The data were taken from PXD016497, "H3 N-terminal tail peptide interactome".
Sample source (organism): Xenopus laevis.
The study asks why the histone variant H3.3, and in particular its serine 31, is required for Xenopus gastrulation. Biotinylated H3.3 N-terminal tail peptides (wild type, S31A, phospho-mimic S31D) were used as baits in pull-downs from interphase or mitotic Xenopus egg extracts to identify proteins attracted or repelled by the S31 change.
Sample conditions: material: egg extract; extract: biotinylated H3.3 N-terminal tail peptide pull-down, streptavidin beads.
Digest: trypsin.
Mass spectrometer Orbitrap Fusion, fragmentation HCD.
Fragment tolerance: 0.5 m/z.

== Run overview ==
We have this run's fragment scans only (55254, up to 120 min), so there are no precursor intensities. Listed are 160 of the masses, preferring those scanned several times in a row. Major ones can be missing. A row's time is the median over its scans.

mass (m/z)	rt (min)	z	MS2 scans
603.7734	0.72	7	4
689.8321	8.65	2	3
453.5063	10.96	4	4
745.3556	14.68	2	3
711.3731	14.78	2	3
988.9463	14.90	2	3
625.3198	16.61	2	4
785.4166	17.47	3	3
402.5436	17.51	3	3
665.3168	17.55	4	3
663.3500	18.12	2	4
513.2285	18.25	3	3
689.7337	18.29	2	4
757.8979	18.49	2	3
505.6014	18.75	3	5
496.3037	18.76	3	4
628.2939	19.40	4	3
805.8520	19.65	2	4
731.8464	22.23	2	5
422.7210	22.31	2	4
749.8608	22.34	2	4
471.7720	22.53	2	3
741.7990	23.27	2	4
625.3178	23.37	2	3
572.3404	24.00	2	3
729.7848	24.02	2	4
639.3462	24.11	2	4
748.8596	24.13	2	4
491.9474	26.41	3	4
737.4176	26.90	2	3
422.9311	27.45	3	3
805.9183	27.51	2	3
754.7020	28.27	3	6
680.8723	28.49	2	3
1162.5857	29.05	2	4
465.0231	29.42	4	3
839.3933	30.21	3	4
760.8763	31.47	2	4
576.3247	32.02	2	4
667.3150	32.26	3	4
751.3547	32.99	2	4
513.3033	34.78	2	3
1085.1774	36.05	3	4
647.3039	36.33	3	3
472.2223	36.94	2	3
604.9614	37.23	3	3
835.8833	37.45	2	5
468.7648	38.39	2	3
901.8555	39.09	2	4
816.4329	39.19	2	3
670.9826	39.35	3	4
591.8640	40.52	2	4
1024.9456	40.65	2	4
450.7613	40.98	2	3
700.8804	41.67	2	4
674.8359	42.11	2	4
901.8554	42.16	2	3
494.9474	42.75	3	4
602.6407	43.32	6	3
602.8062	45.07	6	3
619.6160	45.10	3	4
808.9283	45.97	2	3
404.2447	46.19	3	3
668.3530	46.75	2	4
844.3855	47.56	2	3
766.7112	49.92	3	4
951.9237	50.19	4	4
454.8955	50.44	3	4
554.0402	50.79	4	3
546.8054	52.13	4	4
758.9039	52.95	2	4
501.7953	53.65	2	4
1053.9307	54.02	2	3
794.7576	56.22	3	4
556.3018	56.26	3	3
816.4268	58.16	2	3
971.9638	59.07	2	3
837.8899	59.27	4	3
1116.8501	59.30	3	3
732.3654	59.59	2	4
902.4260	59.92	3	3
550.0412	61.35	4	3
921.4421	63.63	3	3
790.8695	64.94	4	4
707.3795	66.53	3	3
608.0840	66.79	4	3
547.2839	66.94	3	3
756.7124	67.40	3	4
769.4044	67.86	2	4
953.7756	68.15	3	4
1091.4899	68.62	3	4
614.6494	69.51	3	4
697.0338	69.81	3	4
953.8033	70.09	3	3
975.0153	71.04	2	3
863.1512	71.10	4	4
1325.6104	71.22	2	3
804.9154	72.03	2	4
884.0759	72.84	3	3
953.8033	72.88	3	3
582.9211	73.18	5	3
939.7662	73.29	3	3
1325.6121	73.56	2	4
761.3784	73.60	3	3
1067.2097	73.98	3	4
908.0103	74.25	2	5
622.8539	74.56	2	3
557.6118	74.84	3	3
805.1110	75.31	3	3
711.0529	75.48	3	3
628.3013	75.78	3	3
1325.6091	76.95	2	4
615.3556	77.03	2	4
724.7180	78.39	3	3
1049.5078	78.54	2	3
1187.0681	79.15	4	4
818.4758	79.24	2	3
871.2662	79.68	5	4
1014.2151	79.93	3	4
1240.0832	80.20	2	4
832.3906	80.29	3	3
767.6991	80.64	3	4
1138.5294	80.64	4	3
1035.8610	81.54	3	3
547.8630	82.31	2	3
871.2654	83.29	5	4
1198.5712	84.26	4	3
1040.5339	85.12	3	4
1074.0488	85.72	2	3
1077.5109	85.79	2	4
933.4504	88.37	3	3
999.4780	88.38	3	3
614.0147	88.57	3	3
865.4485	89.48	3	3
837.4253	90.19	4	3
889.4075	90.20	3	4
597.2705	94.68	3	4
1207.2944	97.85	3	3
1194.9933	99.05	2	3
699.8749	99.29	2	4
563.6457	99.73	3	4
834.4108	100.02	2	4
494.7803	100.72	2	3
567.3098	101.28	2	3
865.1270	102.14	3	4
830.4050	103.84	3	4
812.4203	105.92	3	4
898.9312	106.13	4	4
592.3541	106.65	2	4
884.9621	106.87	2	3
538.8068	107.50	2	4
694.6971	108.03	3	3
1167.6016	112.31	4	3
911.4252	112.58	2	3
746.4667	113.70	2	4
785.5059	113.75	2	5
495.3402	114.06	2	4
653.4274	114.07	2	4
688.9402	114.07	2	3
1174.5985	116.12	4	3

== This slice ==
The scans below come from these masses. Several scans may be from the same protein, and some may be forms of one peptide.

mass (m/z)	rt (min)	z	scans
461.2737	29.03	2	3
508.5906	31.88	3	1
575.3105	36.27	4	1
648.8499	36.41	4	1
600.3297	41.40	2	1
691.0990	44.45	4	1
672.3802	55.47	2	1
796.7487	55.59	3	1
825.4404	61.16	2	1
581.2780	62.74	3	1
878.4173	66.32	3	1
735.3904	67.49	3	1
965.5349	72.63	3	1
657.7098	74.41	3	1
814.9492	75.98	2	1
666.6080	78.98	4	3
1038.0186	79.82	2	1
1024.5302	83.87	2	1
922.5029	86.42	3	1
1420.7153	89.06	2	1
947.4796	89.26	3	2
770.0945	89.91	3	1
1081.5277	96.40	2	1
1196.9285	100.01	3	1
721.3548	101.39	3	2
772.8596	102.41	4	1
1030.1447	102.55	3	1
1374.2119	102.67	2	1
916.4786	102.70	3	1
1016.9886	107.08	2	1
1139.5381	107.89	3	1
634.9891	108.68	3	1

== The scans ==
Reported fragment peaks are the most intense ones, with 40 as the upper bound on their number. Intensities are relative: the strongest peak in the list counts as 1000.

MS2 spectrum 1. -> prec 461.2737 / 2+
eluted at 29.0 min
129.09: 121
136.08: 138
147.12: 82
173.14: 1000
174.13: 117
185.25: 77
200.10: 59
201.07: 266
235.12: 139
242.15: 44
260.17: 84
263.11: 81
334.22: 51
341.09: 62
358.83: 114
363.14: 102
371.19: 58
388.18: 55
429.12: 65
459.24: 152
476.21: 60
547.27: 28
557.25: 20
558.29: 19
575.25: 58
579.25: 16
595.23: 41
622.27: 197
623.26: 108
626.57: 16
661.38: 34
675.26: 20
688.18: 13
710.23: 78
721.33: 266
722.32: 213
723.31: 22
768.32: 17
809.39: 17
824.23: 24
Identified fragments:
y1 +K: 147.12
y2 +L: 260.17
y3 +Q: 388.18
y4 +A: 459.24
y5 +Y: 622.27
y6 +V: 721.33
b2 +SI: 201.07
y1-H2O: 129.09
y2-H2O: 242.15
y3-NH3: 371.19
a2: 173.14
immonium Y: 136.08
Proposed sequence: SIVYAQLK, probability 98%
Source protein: MGC83495 protein (vwa5a.2.L, Q6IND5)

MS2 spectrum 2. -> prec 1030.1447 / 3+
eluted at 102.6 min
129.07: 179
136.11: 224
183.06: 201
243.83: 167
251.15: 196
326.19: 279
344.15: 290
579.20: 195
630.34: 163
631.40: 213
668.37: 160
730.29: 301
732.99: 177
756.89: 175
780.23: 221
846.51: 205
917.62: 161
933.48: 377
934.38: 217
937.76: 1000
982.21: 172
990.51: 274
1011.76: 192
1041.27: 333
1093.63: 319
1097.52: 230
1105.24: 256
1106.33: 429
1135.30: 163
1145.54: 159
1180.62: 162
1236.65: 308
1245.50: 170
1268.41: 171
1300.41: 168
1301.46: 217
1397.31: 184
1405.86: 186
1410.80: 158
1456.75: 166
Identified fragments:
y6: 631.40
y7 +V: 730.29
y9 +FI: 990.51
y11 +MD: 1236.65
y18²⁺: 1041.27
y19²⁺ +K: 1105.24
y20³⁺ +E: 780.23
y24²⁺: 1405.86
y24³⁺: 937.76
b9-NH3: 1106.33
a2: 251.15
y22²⁺ or b22²⁺: 1300.41
Proposed sequence: MFPIDFEKDDDTNFHMDFIVAASNLR, probability 90%
Source protein: E1 ubiquitin-activating enzyme (uba1a, Q801S7)

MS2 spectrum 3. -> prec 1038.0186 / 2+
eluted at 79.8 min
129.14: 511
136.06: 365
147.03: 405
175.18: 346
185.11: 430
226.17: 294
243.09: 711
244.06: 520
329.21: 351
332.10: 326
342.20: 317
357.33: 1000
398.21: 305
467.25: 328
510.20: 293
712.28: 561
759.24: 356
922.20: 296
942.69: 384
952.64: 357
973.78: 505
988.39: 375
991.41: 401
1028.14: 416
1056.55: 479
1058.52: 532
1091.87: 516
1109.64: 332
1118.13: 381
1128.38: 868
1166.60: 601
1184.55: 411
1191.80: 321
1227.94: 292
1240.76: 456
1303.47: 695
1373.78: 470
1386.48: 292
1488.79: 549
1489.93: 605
Identified fragments:
y1 +K: 147.03
y3 +PL: 357.33
y6 +ILE: 712.28
y8 +TE: 942.69
y10 +GG: 1056.55
y13 +ADM: 1373.78
y14 +D: 1488.79
y1-H2O: 129.14
a2: 185.11
y14 M+1: 1489.93
Proposed sequence: LVNQMDADMGGTEILEPLK via the M+1 peak, probability 70%
Source protein: MGC83495 protein (vwa5a.2.L, Q6IND5), if the peptide is right

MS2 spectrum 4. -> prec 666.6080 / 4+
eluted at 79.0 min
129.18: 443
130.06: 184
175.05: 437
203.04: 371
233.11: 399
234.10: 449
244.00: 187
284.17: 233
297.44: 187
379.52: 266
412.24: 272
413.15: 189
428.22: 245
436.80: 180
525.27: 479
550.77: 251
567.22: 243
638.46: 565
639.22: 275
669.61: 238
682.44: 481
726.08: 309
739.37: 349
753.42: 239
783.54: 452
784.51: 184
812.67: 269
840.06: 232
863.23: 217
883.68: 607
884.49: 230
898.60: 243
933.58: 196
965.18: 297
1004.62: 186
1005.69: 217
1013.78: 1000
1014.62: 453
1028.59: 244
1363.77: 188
Identified fragments:
y2 +SK: 234.10
y4²⁺ +GI: 203.04
y5 +Y: 567.22
y5²⁺: 284.17
y7 +SV: 753.42
y9 +FQ: 1028.59
y12²⁺ +TAH: 669.61
y13²⁺ +L: 726.08
y14²⁺ +D: 783.54
y16²⁺ +SL: 883.68
y17²⁺ +Y: 965.18
y18²⁺ +P: 1013.78
b5: 525.27
b6 +I: 638.46
b8 +PY: 898.60
y1-H2O: 129.18
y18-H2O²⁺: 1004.62
y15²⁺ or b23³⁺: 840.06
Proposed sequence: LPADKIPYSLDLTAHFQSVYGISK, probability 99%
Source protein: MGC83495 protein (vwa5a.2.L, Q6IND5)

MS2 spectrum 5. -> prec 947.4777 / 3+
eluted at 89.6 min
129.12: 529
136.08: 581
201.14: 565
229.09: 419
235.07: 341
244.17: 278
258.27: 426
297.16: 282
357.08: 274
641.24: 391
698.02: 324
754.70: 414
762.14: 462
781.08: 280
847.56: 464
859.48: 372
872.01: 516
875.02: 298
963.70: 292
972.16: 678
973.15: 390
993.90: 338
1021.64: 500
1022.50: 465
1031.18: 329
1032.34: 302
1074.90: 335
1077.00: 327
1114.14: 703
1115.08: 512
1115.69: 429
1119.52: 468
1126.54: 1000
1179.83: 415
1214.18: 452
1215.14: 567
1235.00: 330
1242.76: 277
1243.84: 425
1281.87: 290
Identified fragments:
y6: 762.14
y9 +DEI: 1119.52
y11²⁺ +FK: 698.02
y12²⁺ +N: 754.70
y14²⁺ +AY: 872.01
y16²⁺ +SL: 972.16
y17²⁺ +V: 1021.64
y19²⁺ +GQ: 1114.14
y21²⁺ +AE: 1214.18
y22²⁺ +G: 1242.76
b2 +VE: 229.09
b3 +Q: 357.08
a2: 201.14
immonium Y: 136.08
Proposed sequence: VEQGAEGQVSLAYNFKDEIFNNVLR, probability 99%
Source protein: MGC83495 protein (vwa5a.2.L, Q6IND5)

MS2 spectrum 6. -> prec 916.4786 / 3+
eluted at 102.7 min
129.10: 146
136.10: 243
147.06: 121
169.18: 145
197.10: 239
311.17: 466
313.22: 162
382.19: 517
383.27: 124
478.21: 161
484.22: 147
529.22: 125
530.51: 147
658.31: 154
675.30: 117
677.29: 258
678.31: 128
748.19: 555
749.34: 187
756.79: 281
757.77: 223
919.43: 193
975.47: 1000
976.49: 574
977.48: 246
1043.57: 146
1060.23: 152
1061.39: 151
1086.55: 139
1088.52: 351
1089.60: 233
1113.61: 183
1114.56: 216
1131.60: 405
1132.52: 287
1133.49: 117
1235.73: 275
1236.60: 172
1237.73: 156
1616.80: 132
Identified fragments:
y1 +K: 147.06
y4 +EAM: 478.21
y6 +AQ: 677.29
y10: 975.47
y11 +I: 1088.52
y16: 1616.80
b3 +QLA: 313.22
b6 +YQA: 675.30
b11: 1131.60
b15²⁺: 756.79
y1-H2O: 129.10
b6-NH3: 658.31
b10-NH3: 1043.57
b11-H2O: 1113.61
b11-NH3: 1114.56
a9: 919.43
y7 or b15-H2O²⁺: 748.19
b25²⁺ or y12: 1235.73
immonium Y: 136.10
y6 M+1: 678.31
y10 M+1: 976.49
y11 M+1: 1089.60
b11 M+1: 1132.52
Proposed sequence: QLAYQATGNLAPVNAFIGGLAAQEAMK, probability 90%
Source protein: E1 ubiquitin-activating enzyme (uba1a, Q801S7)

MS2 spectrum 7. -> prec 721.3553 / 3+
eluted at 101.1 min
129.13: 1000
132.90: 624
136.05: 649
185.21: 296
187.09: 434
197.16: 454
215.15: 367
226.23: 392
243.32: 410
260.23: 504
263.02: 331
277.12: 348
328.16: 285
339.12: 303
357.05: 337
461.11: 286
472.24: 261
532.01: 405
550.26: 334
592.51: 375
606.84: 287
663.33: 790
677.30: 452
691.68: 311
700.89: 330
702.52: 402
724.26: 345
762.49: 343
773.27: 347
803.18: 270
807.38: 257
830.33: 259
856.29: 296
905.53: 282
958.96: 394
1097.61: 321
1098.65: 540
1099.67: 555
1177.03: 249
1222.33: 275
Identified fragments:
y2 +KI: 260.23
y5 +AFN: 592.51
y6 +A: 663.33
y7 +V: 762.49
b2 +IT: 215.15
b6: 677.30
b12²⁺: 700.89
y15-H2O²⁺: 856.29
b2-H2O: 197.16
b7-NH3: 807.38
b8-H2O: 905.53
a2: 187.09
Proposed sequence: ITAFEDFVQSM(ox)DVAAFNKI, probability 90%
Source protein: Elongation factor 1-beta (eef1b, P30151)

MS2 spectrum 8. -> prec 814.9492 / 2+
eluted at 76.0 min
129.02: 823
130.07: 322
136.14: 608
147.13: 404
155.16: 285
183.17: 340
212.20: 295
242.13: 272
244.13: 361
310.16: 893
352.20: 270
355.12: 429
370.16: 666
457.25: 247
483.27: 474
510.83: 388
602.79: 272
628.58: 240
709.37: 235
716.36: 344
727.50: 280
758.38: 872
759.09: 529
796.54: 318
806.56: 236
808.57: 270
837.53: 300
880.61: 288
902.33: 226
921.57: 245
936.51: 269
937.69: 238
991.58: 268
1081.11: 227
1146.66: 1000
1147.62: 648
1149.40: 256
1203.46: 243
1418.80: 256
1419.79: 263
Identified fragments:
y1 +K: 147.13
y2 +Y: 310.16
y8: 936.51
y10 +PL: 1146.66
y13 +GSQ: 1418.80
y14²⁺ +P: 758.38
b4: 355.12
b5 +Q: 483.27
b9: 921.57
y1-H2O: 129.02
a2: 183.17
immonium Y: 136.14
y10 M+1: 1147.62
y13 M+1: 1419.79
Proposed sequence: LPGSQPLEVVEAVYK, probability 99%
Source protein: E1 ubiquitin-activating enzyme (uba1a, Q801S7)

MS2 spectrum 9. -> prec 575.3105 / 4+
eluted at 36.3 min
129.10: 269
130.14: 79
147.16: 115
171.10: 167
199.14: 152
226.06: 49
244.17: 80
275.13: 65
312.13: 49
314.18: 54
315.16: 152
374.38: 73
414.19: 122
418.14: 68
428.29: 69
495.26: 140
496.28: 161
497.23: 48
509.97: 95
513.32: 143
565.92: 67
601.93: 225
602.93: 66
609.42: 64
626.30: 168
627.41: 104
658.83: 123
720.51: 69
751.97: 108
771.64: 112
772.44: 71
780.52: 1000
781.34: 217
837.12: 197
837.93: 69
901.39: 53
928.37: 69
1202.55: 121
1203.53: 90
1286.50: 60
Identified fragments:
y1 +K: 147.16
y2 +K: 275.13
y3 +V: 374.38
y10: 1202.55
y10²⁺: 601.93
y11²⁺ +N: 658.83
y13²⁺ +GE: 751.97
y14²⁺ +G: 780.52
y15²⁺ +I: 837.12
b2 +VV: 199.14
b3 +I: 312.13
b5 +SN: 513.32
b6 +L: 626.30
y1-H2O: 129.10
y14-H2O²⁺: 771.64
b5-H2O: 495.26
b5-NH3: 496.28
b6-NH3: 609.42
a2: 171.10
b5-NH3 M+1: 497.23
y10 M+1: 1203.53
Proposed sequence: VVISNLIGGENPEEKSEEVKK, probability 99%
Source protein: MGC83495 protein (vwa5a.2.L, Q6IND5)

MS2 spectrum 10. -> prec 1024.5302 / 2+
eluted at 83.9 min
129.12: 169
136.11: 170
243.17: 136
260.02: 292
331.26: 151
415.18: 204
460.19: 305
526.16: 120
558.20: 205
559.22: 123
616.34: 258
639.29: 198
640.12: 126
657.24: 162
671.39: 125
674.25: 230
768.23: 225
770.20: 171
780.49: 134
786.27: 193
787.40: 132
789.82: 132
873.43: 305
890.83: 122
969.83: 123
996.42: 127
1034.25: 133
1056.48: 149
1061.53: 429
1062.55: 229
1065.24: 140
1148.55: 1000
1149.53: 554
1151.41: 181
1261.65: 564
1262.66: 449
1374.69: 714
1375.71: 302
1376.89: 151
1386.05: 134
Identified fragments:
y3 +IAK: 331.26
y4 +E: 460.19
y6 +GV: 616.34
y9 +SGL: 873.43
y11 +GM: 1061.53
y12 +S: 1148.55
y13 +I: 1261.65
y14 +L: 1374.69
b2 +MQ: 260.02
b6: 674.25
y1-H2O: 129.12
b2-NH3: 243.17
b5-NH3: 558.20
b6-NH3: 657.24
b7-NH3: 770.20
y11 M+1: 1062.55
y12 M+1: 1149.53
y13 M+1: 1262.66
y14 M+1: 1375.71
Proposed sequence: MQNSNVLISGMSGLGVEIAK, probability 99%
Source protein: E1 ubiquitin-activating enzyme (uba1a, Q801S7)

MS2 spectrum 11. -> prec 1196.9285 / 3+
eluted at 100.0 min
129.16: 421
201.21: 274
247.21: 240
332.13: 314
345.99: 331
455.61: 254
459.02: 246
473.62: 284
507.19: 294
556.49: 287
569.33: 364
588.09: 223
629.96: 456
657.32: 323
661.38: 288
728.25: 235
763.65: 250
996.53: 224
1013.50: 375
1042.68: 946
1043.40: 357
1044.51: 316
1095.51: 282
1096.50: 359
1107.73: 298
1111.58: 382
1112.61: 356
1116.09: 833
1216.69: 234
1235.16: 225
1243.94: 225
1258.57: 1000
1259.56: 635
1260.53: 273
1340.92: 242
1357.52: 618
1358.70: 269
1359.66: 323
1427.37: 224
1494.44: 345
Identified fragments:
y3 +GKK: 332.13
y6 +TVE: 661.38
y10: 1095.51
y11 +Y: 1258.57
y11²⁺: 629.96
y12 +V: 1357.52
y19²⁺: 1042.68
y20²⁺ +F: 1116.09
b3 +N(deam)TE: 345.99
b9: 1013.50
b9²⁺: 507.19
y27³⁺ or b9-NH3: 996.53
Proposed sequence: N(deam)TEEKPIEAVFVFPLDQDSAVYSFEATVEGKK, probability 85%
Source protein: MGC83495 protein (vwa5a.2.L, Q6IND5)

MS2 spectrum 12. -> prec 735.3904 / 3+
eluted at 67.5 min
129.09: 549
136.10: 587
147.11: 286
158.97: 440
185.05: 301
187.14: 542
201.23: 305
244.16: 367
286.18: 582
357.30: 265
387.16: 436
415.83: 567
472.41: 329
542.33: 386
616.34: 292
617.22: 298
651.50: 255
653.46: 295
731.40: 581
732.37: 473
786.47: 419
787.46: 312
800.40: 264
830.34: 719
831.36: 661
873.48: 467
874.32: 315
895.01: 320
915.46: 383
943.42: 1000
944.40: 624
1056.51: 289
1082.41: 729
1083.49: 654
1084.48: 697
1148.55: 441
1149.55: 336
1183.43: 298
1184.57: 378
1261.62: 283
Relative to scan 10, the neutral mass is about 156.10 Da heavier. The peaks in common include that scan's y6, y9, y12 and y13. Shifted by that mass: scan 10's b6 to 830.34 (b7 here).
Identified fragments:
y1 +K: 147.11
y6: 616.34
y8 +GL: 786.47
y9 +S: 873.48
y12 +SGM: 1148.55
y13 +I: 1261.62
y18²⁺: 895.01
b5: 617.22
b6 +N: 731.40
b7 +V: 830.34
b7²⁺: 415.83
b8 +L: 943.42
b8²⁺: 472.41
b9 +I: 1056.51
b6-H2O²⁺: 357.30
a1 or y1-H2O: 129.09
y9 M+1: 874.32
b8 M+1: 944.40
y12 M+1: 1149.55
Proposed sequence: RMQNSNVLISGMSGLGVEIAK, probability 99%
Source protein: E1 ubiquitin-activating enzyme (uba1a, Q801S7)

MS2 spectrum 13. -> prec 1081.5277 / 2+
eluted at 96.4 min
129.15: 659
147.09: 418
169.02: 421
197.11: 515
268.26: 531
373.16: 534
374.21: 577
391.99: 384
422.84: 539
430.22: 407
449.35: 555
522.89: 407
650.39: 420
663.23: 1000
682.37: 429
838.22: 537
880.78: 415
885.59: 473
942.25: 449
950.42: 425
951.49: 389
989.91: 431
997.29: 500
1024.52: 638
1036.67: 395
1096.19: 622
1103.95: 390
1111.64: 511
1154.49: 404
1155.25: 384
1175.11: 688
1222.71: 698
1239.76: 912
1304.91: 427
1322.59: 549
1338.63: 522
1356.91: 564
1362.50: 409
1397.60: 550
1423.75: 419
Identified fragments:
y3 +NKI: 374.21
y6 +AAF: 663.23
y9 +M(ox)DV: 1024.52
y10 +S: 1111.64
y11 +Q: 1239.76
y12 +V: 1338.63
b2-H2O: 197.11
Proposed sequence: ITAFEDFVQSM(ox)DVAAFNKI, probability 90%
Source protein: Elongation factor 1-beta (eef1b, P30151)

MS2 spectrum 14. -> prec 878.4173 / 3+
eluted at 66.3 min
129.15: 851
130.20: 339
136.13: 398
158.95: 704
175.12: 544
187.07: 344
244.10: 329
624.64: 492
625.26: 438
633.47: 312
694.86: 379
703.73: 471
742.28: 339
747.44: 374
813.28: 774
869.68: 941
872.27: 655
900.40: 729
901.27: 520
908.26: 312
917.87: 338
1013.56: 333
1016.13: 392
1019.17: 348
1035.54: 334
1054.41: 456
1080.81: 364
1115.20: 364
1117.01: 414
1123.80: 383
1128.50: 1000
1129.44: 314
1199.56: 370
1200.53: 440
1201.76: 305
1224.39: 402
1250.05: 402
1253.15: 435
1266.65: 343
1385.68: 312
Identified fragments:
y1 +R: 175.12
y6: 813.28
y7 +S: 900.40
y8 +L: 1013.56
y9 +D: 1128.50
y10 +A: 1199.56
y11 +W: 1385.68
y18²⁺: 1117.01
y20²⁺ +TI: 1224.39
b2 +SV: 187.07
b11²⁺: 624.64
immonium Y: 136.13
immonium W: 158.95
y7 M+1: 901.27
y9 M+1: 1129.44
Proposed sequence: SVTIHDQHNTDWADLSSQFYLR, probability 90%
Source protein: E1 ubiquitin-activating enzyme (uba1a, Q801S7)

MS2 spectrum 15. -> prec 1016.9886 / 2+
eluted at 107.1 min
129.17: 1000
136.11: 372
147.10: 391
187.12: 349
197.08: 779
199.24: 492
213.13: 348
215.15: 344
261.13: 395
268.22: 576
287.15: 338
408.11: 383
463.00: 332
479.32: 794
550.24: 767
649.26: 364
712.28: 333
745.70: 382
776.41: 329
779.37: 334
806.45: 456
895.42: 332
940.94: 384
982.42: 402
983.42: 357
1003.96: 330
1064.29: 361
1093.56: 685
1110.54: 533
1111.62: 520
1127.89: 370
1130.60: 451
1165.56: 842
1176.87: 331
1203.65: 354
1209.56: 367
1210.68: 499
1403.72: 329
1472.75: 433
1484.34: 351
Against scan 13, the neutral mass is about 129.08 Da lighter. Shifted by that mass: scan 13's y9 to 895.42 (y8 here), y10 to 982.42 (y9 here), y11 to 1110.54 (y10 here), y12 to 1209.56 (y11 here).
Identified fragments:
y1 +K: 147.10
y2 +N: 261.13
y3 +F: 408.11
y4 +A: 479.32
y5 +A: 550.24
y6 +V: 649.26
y8 +MD: 895.42
y9 +S: 982.42
y10 +Q: 1110.54
y11 +V: 1209.56
b2 +IT: 215.15
b2-H2O: 197.08
b3-H2O: 268.22
a2: 187.12
Proposed sequence: ITAFEDFVQSMDVAAFNK, probability 99%
Source protein: Elongation factor 1-beta (eef1b, P30151)

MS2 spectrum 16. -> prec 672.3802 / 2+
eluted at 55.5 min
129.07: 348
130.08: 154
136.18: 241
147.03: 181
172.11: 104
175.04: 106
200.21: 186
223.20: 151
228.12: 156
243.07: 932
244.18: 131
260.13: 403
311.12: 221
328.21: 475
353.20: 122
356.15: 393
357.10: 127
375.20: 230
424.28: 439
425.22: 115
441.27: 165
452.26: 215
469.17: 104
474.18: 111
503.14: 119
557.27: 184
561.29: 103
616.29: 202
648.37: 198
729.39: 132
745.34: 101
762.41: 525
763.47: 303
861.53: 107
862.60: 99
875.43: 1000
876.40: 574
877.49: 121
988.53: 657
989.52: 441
Identified fragments:
y1 +K: 147.03
y2 +I: 260.13
y3 +D: 375.20
y4 +V: 474.18
y5 +S: 561.29
y6 +S: 648.37
y7 +N: 762.41
y8 +L: 875.43
y9 +L: 988.53
b2 +AG: 129.07
b3 +N: 243.07
b4 +L: 356.15
b5 +L: 469.17
y7-NH3: 745.34
b5-NH3: 452.26
a4: 328.21
a5: 441.27
b4 M+1: 357.10
y7 M+1: 763.47
y8 M+1: 876.40
y9 M+1: 989.52
Proposed sequence: AGNLLLNSSVDIK, probability 99%
Source protein: MGC83495 protein (vwa5a.2.L, Q6IND5)

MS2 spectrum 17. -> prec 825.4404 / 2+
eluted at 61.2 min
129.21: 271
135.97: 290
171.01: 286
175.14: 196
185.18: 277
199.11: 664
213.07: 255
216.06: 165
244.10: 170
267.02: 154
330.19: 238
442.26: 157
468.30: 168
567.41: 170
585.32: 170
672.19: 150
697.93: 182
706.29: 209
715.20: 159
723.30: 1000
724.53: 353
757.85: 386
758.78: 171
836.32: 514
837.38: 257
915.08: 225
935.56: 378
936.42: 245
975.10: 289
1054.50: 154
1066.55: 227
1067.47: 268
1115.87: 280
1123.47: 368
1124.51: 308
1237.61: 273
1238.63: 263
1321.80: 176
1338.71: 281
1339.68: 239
Identified fragments:
y1 +R: 175.14
y6: 723.30
y7 +I: 836.32
y8 +V: 935.56
y8²⁺: 468.30
y9 +M: 1066.55
y10 +G: 1123.47
y11 +N: 1237.61
y12 +T: 1338.71
b2 +VV: 199.11
b7: 715.20
y2-H2O: 244.10
y6-NH3: 706.29
b6-NH3: 567.41
a2: 171.01
immonium Y: 135.97
y7 M+1: 837.38
y8 M+1: 936.42
y10 M+1: 1124.51
y11 M+1: 1238.63
y12 M+1: 1339.68
Proposed sequence: VVITNGMVIPNYSSR, probability 99%
Source protein: Urocanate hydratase (uroc1.L, Q498I6)

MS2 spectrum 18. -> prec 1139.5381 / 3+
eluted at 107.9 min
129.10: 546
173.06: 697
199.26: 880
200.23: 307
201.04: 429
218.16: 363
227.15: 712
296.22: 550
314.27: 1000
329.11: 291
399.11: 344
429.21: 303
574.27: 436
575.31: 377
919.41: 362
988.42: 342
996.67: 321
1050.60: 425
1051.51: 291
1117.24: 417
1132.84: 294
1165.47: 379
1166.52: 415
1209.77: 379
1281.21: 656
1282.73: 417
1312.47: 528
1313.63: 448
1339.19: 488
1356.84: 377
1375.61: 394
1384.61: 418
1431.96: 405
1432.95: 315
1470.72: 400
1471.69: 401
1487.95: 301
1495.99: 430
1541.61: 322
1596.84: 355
Identified fragments:
y5: 574.27
y8 +SEE: 919.41
y9 +M: 1050.60
y10 +D: 1165.47
y11 +F: 1312.47
y13 +SA: 1470.72
y14 +A: 1541.61
y23²⁺: 1281.21
b2 +LI: 227.15
b3 +S: 314.27
b25²⁺: 1356.84
y1-H2O: 129.10
b3-H2O: 296.22
b21-H2O²⁺: 1117.24
a2: 199.26
prec-H2O³⁺: 1132.84
y9 M+1: 1051.51
y11 M+1: 1313.63
y13 M+1: 1471.69
Proposed sequence: LISLQNADGSWNLDAEFASAFDMSEEGLKEK via the M+1 peak, probability 60%; LISLQNADGSWN(deam)LDAEFASAFDMSEEGLKEK, probability 20%
Either deamidation, or the instrument picked a heavier isotope.
Source protein: MGC83495 protein (vwa5a.2.L, Q6IND5), if the peptide is right

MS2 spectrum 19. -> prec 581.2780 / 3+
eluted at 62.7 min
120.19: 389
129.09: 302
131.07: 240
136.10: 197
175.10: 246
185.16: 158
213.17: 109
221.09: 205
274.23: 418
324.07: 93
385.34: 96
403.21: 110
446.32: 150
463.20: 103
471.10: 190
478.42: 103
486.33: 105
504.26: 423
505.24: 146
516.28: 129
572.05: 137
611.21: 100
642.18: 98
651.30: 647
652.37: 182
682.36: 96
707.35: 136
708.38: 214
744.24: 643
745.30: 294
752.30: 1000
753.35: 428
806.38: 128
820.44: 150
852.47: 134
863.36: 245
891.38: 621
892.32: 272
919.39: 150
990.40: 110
Identified fragments:
y1 +R: 175.10
y2 +V: 274.23
y3 +E: 403.21
y4 +T: 504.26
y5 +F: 651.30
y6 +T: 752.30
b4: 471.10
b5 +T: 572.05
b7 +GD: 744.24
b8 +F: 891.38
b8²⁺: 446.32
b9 +V: 990.40
y4-H2O: 486.33
b3-H2O: 324.07
b6-H2O or b11-H2O²⁺: 611.21
immonium F: 120.19
y4 M+1: 505.24
y5 M+1: 652.37
b7 M+1: 745.30
y6 M+1: 753.35
b8 M+1: 892.32
Proposed sequence: HGFETGDFVTFTEVR, probability 99%
Source protein: E1 ubiquitin-activating enzyme (uba1a, Q801S7)

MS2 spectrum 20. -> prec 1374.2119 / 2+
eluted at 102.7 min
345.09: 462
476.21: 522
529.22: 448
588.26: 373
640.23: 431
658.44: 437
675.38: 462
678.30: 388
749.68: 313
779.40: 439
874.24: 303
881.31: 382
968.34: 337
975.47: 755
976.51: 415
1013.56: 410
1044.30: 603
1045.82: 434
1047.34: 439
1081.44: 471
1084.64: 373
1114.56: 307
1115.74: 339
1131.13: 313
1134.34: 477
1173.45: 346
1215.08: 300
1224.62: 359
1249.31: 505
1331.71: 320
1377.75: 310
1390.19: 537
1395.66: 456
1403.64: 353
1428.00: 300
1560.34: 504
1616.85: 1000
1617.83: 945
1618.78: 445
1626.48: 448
Same neutral mass as scan 6, in a different charge state and at about the same time. The peaks in common include that scan's b6, y10 and y16.
Identified fragments:
y10: 975.47
y16: 1616.85
b4: 476.21
b6 +QA: 675.38
b11-NH3: 1114.56
y10 M+1: 976.51
y16 M+1: 1617.83
Proposed sequence: QLAYQATGNLAPVNAFIGGLAAQEAMK, probability 60%
Source protein: E1 ubiquitin-activating enzyme (uba1a, Q801S7), if the peptide is right

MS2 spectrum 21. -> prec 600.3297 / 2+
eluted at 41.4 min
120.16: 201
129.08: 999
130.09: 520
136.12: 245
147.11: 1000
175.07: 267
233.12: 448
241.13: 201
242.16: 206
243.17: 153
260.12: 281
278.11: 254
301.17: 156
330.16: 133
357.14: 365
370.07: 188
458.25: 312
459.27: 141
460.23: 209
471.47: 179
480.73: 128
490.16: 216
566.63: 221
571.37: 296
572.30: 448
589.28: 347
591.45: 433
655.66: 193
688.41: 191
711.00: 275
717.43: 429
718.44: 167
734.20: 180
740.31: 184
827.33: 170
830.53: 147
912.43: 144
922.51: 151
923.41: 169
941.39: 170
Identified fragments:
y1 +K: 147.11
y2 +I: 260.12
y4 +SL: 460.23
y5 +E: 589.28
y6 +K: 717.43
y7 +I: 830.53
y8²⁺ +E: 480.73
b2 +(pyro)-QE: 241.13
b3 +E: 370.07
b6 +IKE: 740.31
b7 +S: 827.33
y1-H2O: 129.08
y2-H2O: 242.16
y5-NH3: 572.30
b8-NH3: 923.41
a8: 912.43
prec-H2O²⁺: 591.45
y6 M+1: 718.44
Proposed sequence: (pyro)-QEEIKESLIK, probability 99%
Source protein: E1 ubiquitin-activating enzyme (uba1a, Q801S7)

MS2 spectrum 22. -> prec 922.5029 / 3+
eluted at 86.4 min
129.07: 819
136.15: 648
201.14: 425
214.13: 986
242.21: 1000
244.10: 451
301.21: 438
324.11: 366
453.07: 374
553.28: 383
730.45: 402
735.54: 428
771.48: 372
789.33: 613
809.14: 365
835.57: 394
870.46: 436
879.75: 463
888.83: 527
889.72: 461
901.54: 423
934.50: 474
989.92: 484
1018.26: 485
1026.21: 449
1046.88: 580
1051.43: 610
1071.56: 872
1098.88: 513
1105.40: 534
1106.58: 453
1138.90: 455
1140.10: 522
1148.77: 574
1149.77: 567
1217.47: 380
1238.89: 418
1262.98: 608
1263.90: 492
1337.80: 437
Identified fragments:
y7: 789.33
y9 +YV: 1051.43
y18²⁺: 934.50
y22²⁺: 1148.77
y23³⁺ +E: 809.14
y24²⁺ +V: 1262.98
b2 +QI: 242.21
b7: 771.48
y1-H2O: 129.07
a2: 214.13
immonium Y: 136.15
Proposed sequence: QIVETSIQSGVISSLTAYVAVNKETK, probability 90%
Source protein: MGC83495 protein (vwa5a.2.L, Q6IND5)

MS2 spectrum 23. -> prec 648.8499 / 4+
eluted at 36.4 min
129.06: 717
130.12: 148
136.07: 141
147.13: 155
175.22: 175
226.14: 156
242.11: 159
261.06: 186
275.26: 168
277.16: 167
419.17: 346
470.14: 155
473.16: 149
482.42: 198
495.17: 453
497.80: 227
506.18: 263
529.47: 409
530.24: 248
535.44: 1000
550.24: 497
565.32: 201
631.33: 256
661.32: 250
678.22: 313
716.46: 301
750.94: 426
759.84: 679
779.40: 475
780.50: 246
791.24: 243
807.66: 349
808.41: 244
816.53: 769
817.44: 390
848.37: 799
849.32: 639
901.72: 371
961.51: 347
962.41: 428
Identified fragments: no ion series assigned
Proposed sequence: not identified

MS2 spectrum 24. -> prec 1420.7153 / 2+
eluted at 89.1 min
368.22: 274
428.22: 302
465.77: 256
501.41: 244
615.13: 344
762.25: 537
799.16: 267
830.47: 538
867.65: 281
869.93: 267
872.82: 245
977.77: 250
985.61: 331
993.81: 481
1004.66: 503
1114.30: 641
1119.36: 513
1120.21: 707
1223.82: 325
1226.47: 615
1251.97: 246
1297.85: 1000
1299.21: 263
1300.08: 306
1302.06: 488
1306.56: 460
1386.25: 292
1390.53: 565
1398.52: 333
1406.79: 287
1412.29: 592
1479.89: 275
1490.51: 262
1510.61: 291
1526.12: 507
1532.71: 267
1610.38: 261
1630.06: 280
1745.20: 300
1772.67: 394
The same neutral mass as scan 5, at another charge and at about the same time. Recurring here: that scan's y6, y9 and y19²⁺.
Identified fragments:
y4: 501.41
y5 +N: 615.13
y6 +F: 762.25
y8 +EI: 1004.66
y9 +D: 1119.36
y19²⁺: 1114.30
y23²⁺: 1306.56
b8: 799.16
b10 +VS: 985.61
y12-H2O: 1490.51
Proposed sequence: VEQGAEGQVSLAYNFKDEIFNNVLR, probability 90%
Source protein: MGC83495 protein (vwa5a.2.L, Q6IND5)

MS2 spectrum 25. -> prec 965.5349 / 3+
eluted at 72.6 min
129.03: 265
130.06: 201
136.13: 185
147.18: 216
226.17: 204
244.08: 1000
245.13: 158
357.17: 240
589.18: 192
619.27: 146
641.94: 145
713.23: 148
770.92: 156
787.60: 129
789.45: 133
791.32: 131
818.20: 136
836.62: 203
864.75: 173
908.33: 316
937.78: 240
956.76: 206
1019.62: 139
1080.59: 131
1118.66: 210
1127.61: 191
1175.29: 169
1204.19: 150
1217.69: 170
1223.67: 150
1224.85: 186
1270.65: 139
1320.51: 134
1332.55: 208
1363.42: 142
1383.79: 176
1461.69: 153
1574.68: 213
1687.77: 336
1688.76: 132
Identified fragments:
y1 +K: 147.18
y5: 619.27
y7 +AV: 789.45
y11: 1223.67
b12: 1270.65
b13 +I: 1383.79
y23-H2O²⁺: 1204.19
y1-H2O or b2²⁺: 129.03
b15-NH3²⁺ or b15-H2O²⁺: 770.92
immonium Y: 136.13
Proposed sequence: KQIVETSIQSGVISSLTAYVAVNKETK via the M+1 peak, probability 90%
Source protein: MGC83495 protein (vwa5a.2.L, Q6IND5)

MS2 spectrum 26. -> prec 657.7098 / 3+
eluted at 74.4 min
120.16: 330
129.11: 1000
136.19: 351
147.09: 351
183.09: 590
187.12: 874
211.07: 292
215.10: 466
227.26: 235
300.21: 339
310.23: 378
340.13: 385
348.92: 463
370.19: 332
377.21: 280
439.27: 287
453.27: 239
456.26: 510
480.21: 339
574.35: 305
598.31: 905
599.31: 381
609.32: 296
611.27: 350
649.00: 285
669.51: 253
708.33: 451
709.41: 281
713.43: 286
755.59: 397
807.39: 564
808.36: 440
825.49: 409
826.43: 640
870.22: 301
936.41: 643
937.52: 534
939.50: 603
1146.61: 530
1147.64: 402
Against scan 8, the neutral mass is about 342.22 Da heavier. Shared peaks include that scan's y1, y2, y8 and y10. Moved by the same mass: scan 8's b5 to 825.49 (b8 here).
Identified fragments:
y1 +K: 147.09
y2 +Y: 310.23
y4 +AV: 480.21
y5 +E: 609.32
y6 +V: 708.33
y7 +V: 807.39
y8 +E: 936.41
y10 +PL: 1146.61
b2 +TL: 215.10
b4 +KL: 456.26
b8: 825.49
y1-H2O: 129.11
b4-NH3: 439.27
a2: 187.12
immonium Y: 136.19
y10 M+1: 1147.64
Proposed sequence: TLKLPGSQPLEVVEAVYK, probability 99%
Source protein: E1 ubiquitin-activating enzyme (uba1a, Q801S7)

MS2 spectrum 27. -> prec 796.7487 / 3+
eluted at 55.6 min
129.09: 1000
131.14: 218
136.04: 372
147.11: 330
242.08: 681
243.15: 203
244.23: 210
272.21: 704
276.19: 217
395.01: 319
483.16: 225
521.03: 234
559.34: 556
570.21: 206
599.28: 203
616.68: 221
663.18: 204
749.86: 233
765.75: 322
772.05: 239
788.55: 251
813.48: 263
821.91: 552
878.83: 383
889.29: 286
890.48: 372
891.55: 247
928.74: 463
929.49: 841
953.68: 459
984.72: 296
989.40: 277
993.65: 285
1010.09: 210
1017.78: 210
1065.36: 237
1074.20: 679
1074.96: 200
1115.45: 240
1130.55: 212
Identified fragments:
y1 +K: 147.11
y2 +E: 276.19
y8: 890.48
y9 +V: 989.40
y10²⁺ +K: 559.34
y11²⁺ +D: 616.68
y14²⁺ +VED: 788.55
y16²⁺ +CV: 889.29
y17²⁺ +Q: 953.68
y18²⁺ +I: 1010.09
y19²⁺ +Q: 1074.20
y20²⁺ +L: 1130.55
b7: 813.48
b13²⁺: 749.86
y1-H2O: 129.09
y5-H2O: 599.28
b4²⁺ or b2: 242.08
y8 M+1: 891.55
Proposed sequence: KLQIQCVVEDDKVGTDVLEEK, probability 99%
Source protein: Elongation factor 1-beta (eef1b, P30151)

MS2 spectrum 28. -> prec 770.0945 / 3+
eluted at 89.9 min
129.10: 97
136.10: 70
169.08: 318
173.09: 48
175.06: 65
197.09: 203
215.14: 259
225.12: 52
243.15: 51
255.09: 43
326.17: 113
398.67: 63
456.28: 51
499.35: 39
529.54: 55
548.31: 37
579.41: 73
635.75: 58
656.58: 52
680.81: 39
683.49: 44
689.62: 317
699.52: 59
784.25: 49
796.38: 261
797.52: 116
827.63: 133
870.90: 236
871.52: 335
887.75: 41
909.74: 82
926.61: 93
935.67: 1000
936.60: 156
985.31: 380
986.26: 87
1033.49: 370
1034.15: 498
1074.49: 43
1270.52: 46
Identified fragments:
y1 +R: 175.06
y6: 699.52
y8 +LP: 909.74
y11²⁺ +RFV: 656.58
y16²⁺: 870.90
y17²⁺ +E: 935.67
y18²⁺ +V: 985.31
y19²⁺ +P: 1033.49
y19³⁺: 689.62
b2 +EL: 243.15
y2-NH3: 255.09
y17-H2O²⁺: 926.61
b2-H2O: 225.12
a2: 215.14
y7 or b15-H2O²⁺: 796.38
y15²⁺ or b8: 827.63
Proposed sequence: ELPVESDGAVRFVLPTVLNPR, probability 99%
Source protein: MGC83495 protein (vwa5a.2.L, Q6IND5)

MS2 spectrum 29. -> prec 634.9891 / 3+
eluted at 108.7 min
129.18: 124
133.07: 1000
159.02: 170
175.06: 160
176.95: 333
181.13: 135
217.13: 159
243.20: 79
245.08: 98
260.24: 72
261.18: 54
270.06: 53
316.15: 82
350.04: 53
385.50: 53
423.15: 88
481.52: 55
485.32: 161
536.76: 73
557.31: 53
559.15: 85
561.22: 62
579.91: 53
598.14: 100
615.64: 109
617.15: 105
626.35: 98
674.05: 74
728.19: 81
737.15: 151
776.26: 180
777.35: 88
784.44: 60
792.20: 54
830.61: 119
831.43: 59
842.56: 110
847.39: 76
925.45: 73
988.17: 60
Identified fragments:
y2 +IK: 260.24
y4 +DW: 561.22
y9²⁺: 559.15
y12²⁺ +ELL: 737.15
b2 +DE: 245.08
b9²⁺: 579.91
y1-H2O: 129.18
y2-NH3: 243.20
a2: 217.13
b10²⁺ or y10²⁺: 615.64
immonium W: 159.02
Proposed sequence: DEWELLEDKALDWIK, probability 99%
Source protein: MGC83495 protein (vwa5a.2.L, Q6IND5)

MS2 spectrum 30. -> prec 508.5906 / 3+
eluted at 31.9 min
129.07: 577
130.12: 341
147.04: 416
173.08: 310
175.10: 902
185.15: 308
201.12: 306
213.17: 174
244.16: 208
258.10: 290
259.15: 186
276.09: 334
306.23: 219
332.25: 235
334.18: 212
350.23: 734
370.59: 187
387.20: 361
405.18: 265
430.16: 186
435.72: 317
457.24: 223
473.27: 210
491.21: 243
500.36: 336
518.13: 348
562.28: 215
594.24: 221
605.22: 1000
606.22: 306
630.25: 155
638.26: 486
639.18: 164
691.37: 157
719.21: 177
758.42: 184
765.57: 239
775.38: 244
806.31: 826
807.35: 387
Identified fragments:
y1 +K: 147.04
y2 +E: 276.09
y3 +E: 405.18
y4 +L: 518.13
y5 +S: 605.22
b2 +LV: 213.17
b3 +H: 350.23
b5 +PD: 562.28
b6 +E: 691.37
b7 +D: 806.31
y1-H2O: 129.07
y2-H2O: 258.10
b3-H2O: 332.25
a2: 185.15
y5 M+1: 606.22
b7 M+1: 807.35
Proposed sequence: LVHPDEDISLEEK, probability 99%
Source protein: BUB3-interacting and GLEBS motif-containing protein ZNF207 (znf207, Q7ZXV8)

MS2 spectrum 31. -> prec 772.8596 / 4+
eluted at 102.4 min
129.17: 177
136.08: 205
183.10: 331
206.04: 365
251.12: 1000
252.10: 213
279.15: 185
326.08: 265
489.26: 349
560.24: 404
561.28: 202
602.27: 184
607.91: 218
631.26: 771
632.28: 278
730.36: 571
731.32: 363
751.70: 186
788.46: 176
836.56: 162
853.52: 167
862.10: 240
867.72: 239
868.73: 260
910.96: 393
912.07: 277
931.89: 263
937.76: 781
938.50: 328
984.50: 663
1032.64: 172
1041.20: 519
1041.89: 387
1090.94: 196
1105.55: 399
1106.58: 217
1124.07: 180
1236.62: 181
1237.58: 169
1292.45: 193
The same neutral mass as scan 2, in a different charge state and at about the same time. Recurring here: scan 2's y6, y7, y11, y18²⁺ and y24³⁺.
Identified fragments:
y4: 489.26
y5 +A: 560.24
y6 +A: 631.26
y7 +V: 730.36
y10 +DFI: 1105.55
y11 +M: 1236.62
y15²⁺: 868.73
y18²⁺ +DDD: 1041.20
y24³⁺: 937.76
b2 +MF: 279.15
a2: 251.12
y22³⁺ or b22³⁺: 867.72
y5 M+1: 561.28
y6 M+1: 632.28
y10 M+1: 1106.58
y11 M+1: 1237.58
Proposed sequence: MFPIDFEKDDDTNFHMDFIVAASNLR, probability 90%
Source protein: E1 ubiquitin-activating enzyme (uba1a, Q801S7)

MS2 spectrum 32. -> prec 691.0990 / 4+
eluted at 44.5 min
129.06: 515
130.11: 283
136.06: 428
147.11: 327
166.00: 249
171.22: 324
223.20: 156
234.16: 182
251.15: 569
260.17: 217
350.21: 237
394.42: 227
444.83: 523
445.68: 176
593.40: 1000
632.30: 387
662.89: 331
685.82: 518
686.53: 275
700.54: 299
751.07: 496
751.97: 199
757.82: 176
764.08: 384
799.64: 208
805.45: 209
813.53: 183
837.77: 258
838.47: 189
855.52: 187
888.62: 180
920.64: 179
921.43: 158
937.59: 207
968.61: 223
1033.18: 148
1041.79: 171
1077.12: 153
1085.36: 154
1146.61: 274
Identified fragments:
y1 +K: 147.11
y2 +L: 260.17
y6²⁺: 394.42
y7 +T: 888.62
y7²⁺: 444.83
y13²⁺: 764.08
y14²⁺ +A: 799.64
y16²⁺ +QN: 920.64
y18²⁺ +EI: 1041.79
y22³⁺: 837.77
b2 +IH: 251.15
b3 +V: 350.21
b17²⁺: 937.59
y1-H2O: 129.06
b10-H2O: 1146.61
b15-H2O²⁺: 813.53
a2: 223.20
Proposed sequence: IHVSDQEIQNAHASLDDTRLEELK, probability 90%
Source protein: a variant or close relative of E1 ubiquitin-activating enzyme (uba1a, Q801S7)

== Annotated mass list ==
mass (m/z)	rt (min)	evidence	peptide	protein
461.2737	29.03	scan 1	SIVYAQLK	vwa5a.2.L
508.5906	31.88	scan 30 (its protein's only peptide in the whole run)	LVHPDEDISLEEK	znf207 (rests on one peptide)
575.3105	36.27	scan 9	VVISNLIGGENPEEKSEEVKK	vwa5a.2.L
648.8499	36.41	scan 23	unknown	-
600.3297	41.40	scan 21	(pyro)-QEEIKESLIK	uba1a
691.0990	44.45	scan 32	IHVSDQEIQNAHASLDDTRLEELK	a variant or close relative of uba1a
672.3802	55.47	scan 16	AGNLLLNSSVDIK	vwa5a.2.L
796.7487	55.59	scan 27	KLQIQCVVEDDKVGTDVLEEK	eef1b
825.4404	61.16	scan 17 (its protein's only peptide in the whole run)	VVITNGMVIPNYSSR	uroc1.L (rests on one peptide)
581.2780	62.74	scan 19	HGFETGDFVTFTEVR	uba1a
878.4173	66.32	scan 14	SVTIHDQHNTDWADLSSQFYLR	uba1a
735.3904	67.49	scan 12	RMQNSNVLISGMSGLGVEIAK	uba1a
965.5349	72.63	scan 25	KQIVETSIQSGVISSLTAYVAVNKETK via the M+1 peak	vwa5a.2.L
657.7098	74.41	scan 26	TLKLPGSQPLEVVEAVYK	uba1a
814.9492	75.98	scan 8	LPGSQPLEVVEAVYK	uba1a
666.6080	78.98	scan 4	LPADKIPYSLDLTAHFQSVYGISK	vwa5a.2.L
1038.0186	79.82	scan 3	LVNQMDADMGGTEILEPLK via the M+1 peak (uncertain)	vwa5a.2.L, if the peptide is right
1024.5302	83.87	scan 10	MQNSNVLISGMSGLGVEIAK	uba1a
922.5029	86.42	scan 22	QIVETSIQSGVISSLTAYVAVNKETK	vwa5a.2.L
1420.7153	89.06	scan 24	VEQGAEGQVSLAYNFKDEIFNNVLR	vwa5a.2.L
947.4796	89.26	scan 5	VEQGAEGQVSLAYNFKDEIFNNVLR	vwa5a.2.L
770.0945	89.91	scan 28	ELPVESDGAVRFVLPTVLNPR	vwa5a.2.L
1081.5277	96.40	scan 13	ITAFEDFVQSM(ox)DVAAFNKI	eef1b
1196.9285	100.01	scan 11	N(deam)TEEKPIEAVFVFPLDQDSAVYSFEATVEGKK	vwa5a.2.L
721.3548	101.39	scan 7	ITAFEDFVQSM(ox)DVAAFNKI	eef1b
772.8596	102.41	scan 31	MFPIDFEKDDDTNFHMDFIVAASNLR	uba1a
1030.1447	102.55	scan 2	MFPIDFEKDDDTNFHMDFIVAASNLR	uba1a
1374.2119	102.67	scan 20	QLAYQATGNLAPVNAFIGGLAAQEAMK (uncertain)	uba1a, if the peptide is right
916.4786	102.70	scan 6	QLAYQATGNLAPVNAFIGGLAAQEAMK	uba1a
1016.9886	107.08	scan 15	ITAFEDFVQSMDVAAFNK	eef1b
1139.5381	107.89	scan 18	LISLQNADGSWNLDAEFASAFDMSEEGLKEK via the M+1 peak (uncertain)	vwa5a.2.L, if the peptide is right
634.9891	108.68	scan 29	DEWELLEDKALDWIK	vwa5a.2.L

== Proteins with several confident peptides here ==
- Scans 1, 4, 5, 9, 11, 16, 22, 24, 25, 28 and 29: 10 peptides of MGC83495 protein (vwa5a.2.L, Q6IND5). These scans cover residues 42-73, 133-153, 170-193, 496-503, 506-530, 550-596, 818-832 and 845-857 of its 861 residues. Scans 3 and 18 may belong here too.
- Scans 2, 6, 8, 10, 12, 14, 19, 21, 26, 31 and 32: 10 peptides of E1 ubiquitin-activating enzyme (uba1a, Q801S7) or of its close relatives. Scan 20 may belong here too.
- Scans 7, 13, 15 and 27: 3 peptides of Elongation factor 1-beta (eef1b, P30151). These scans cover residues 188-227 of its 227 residues.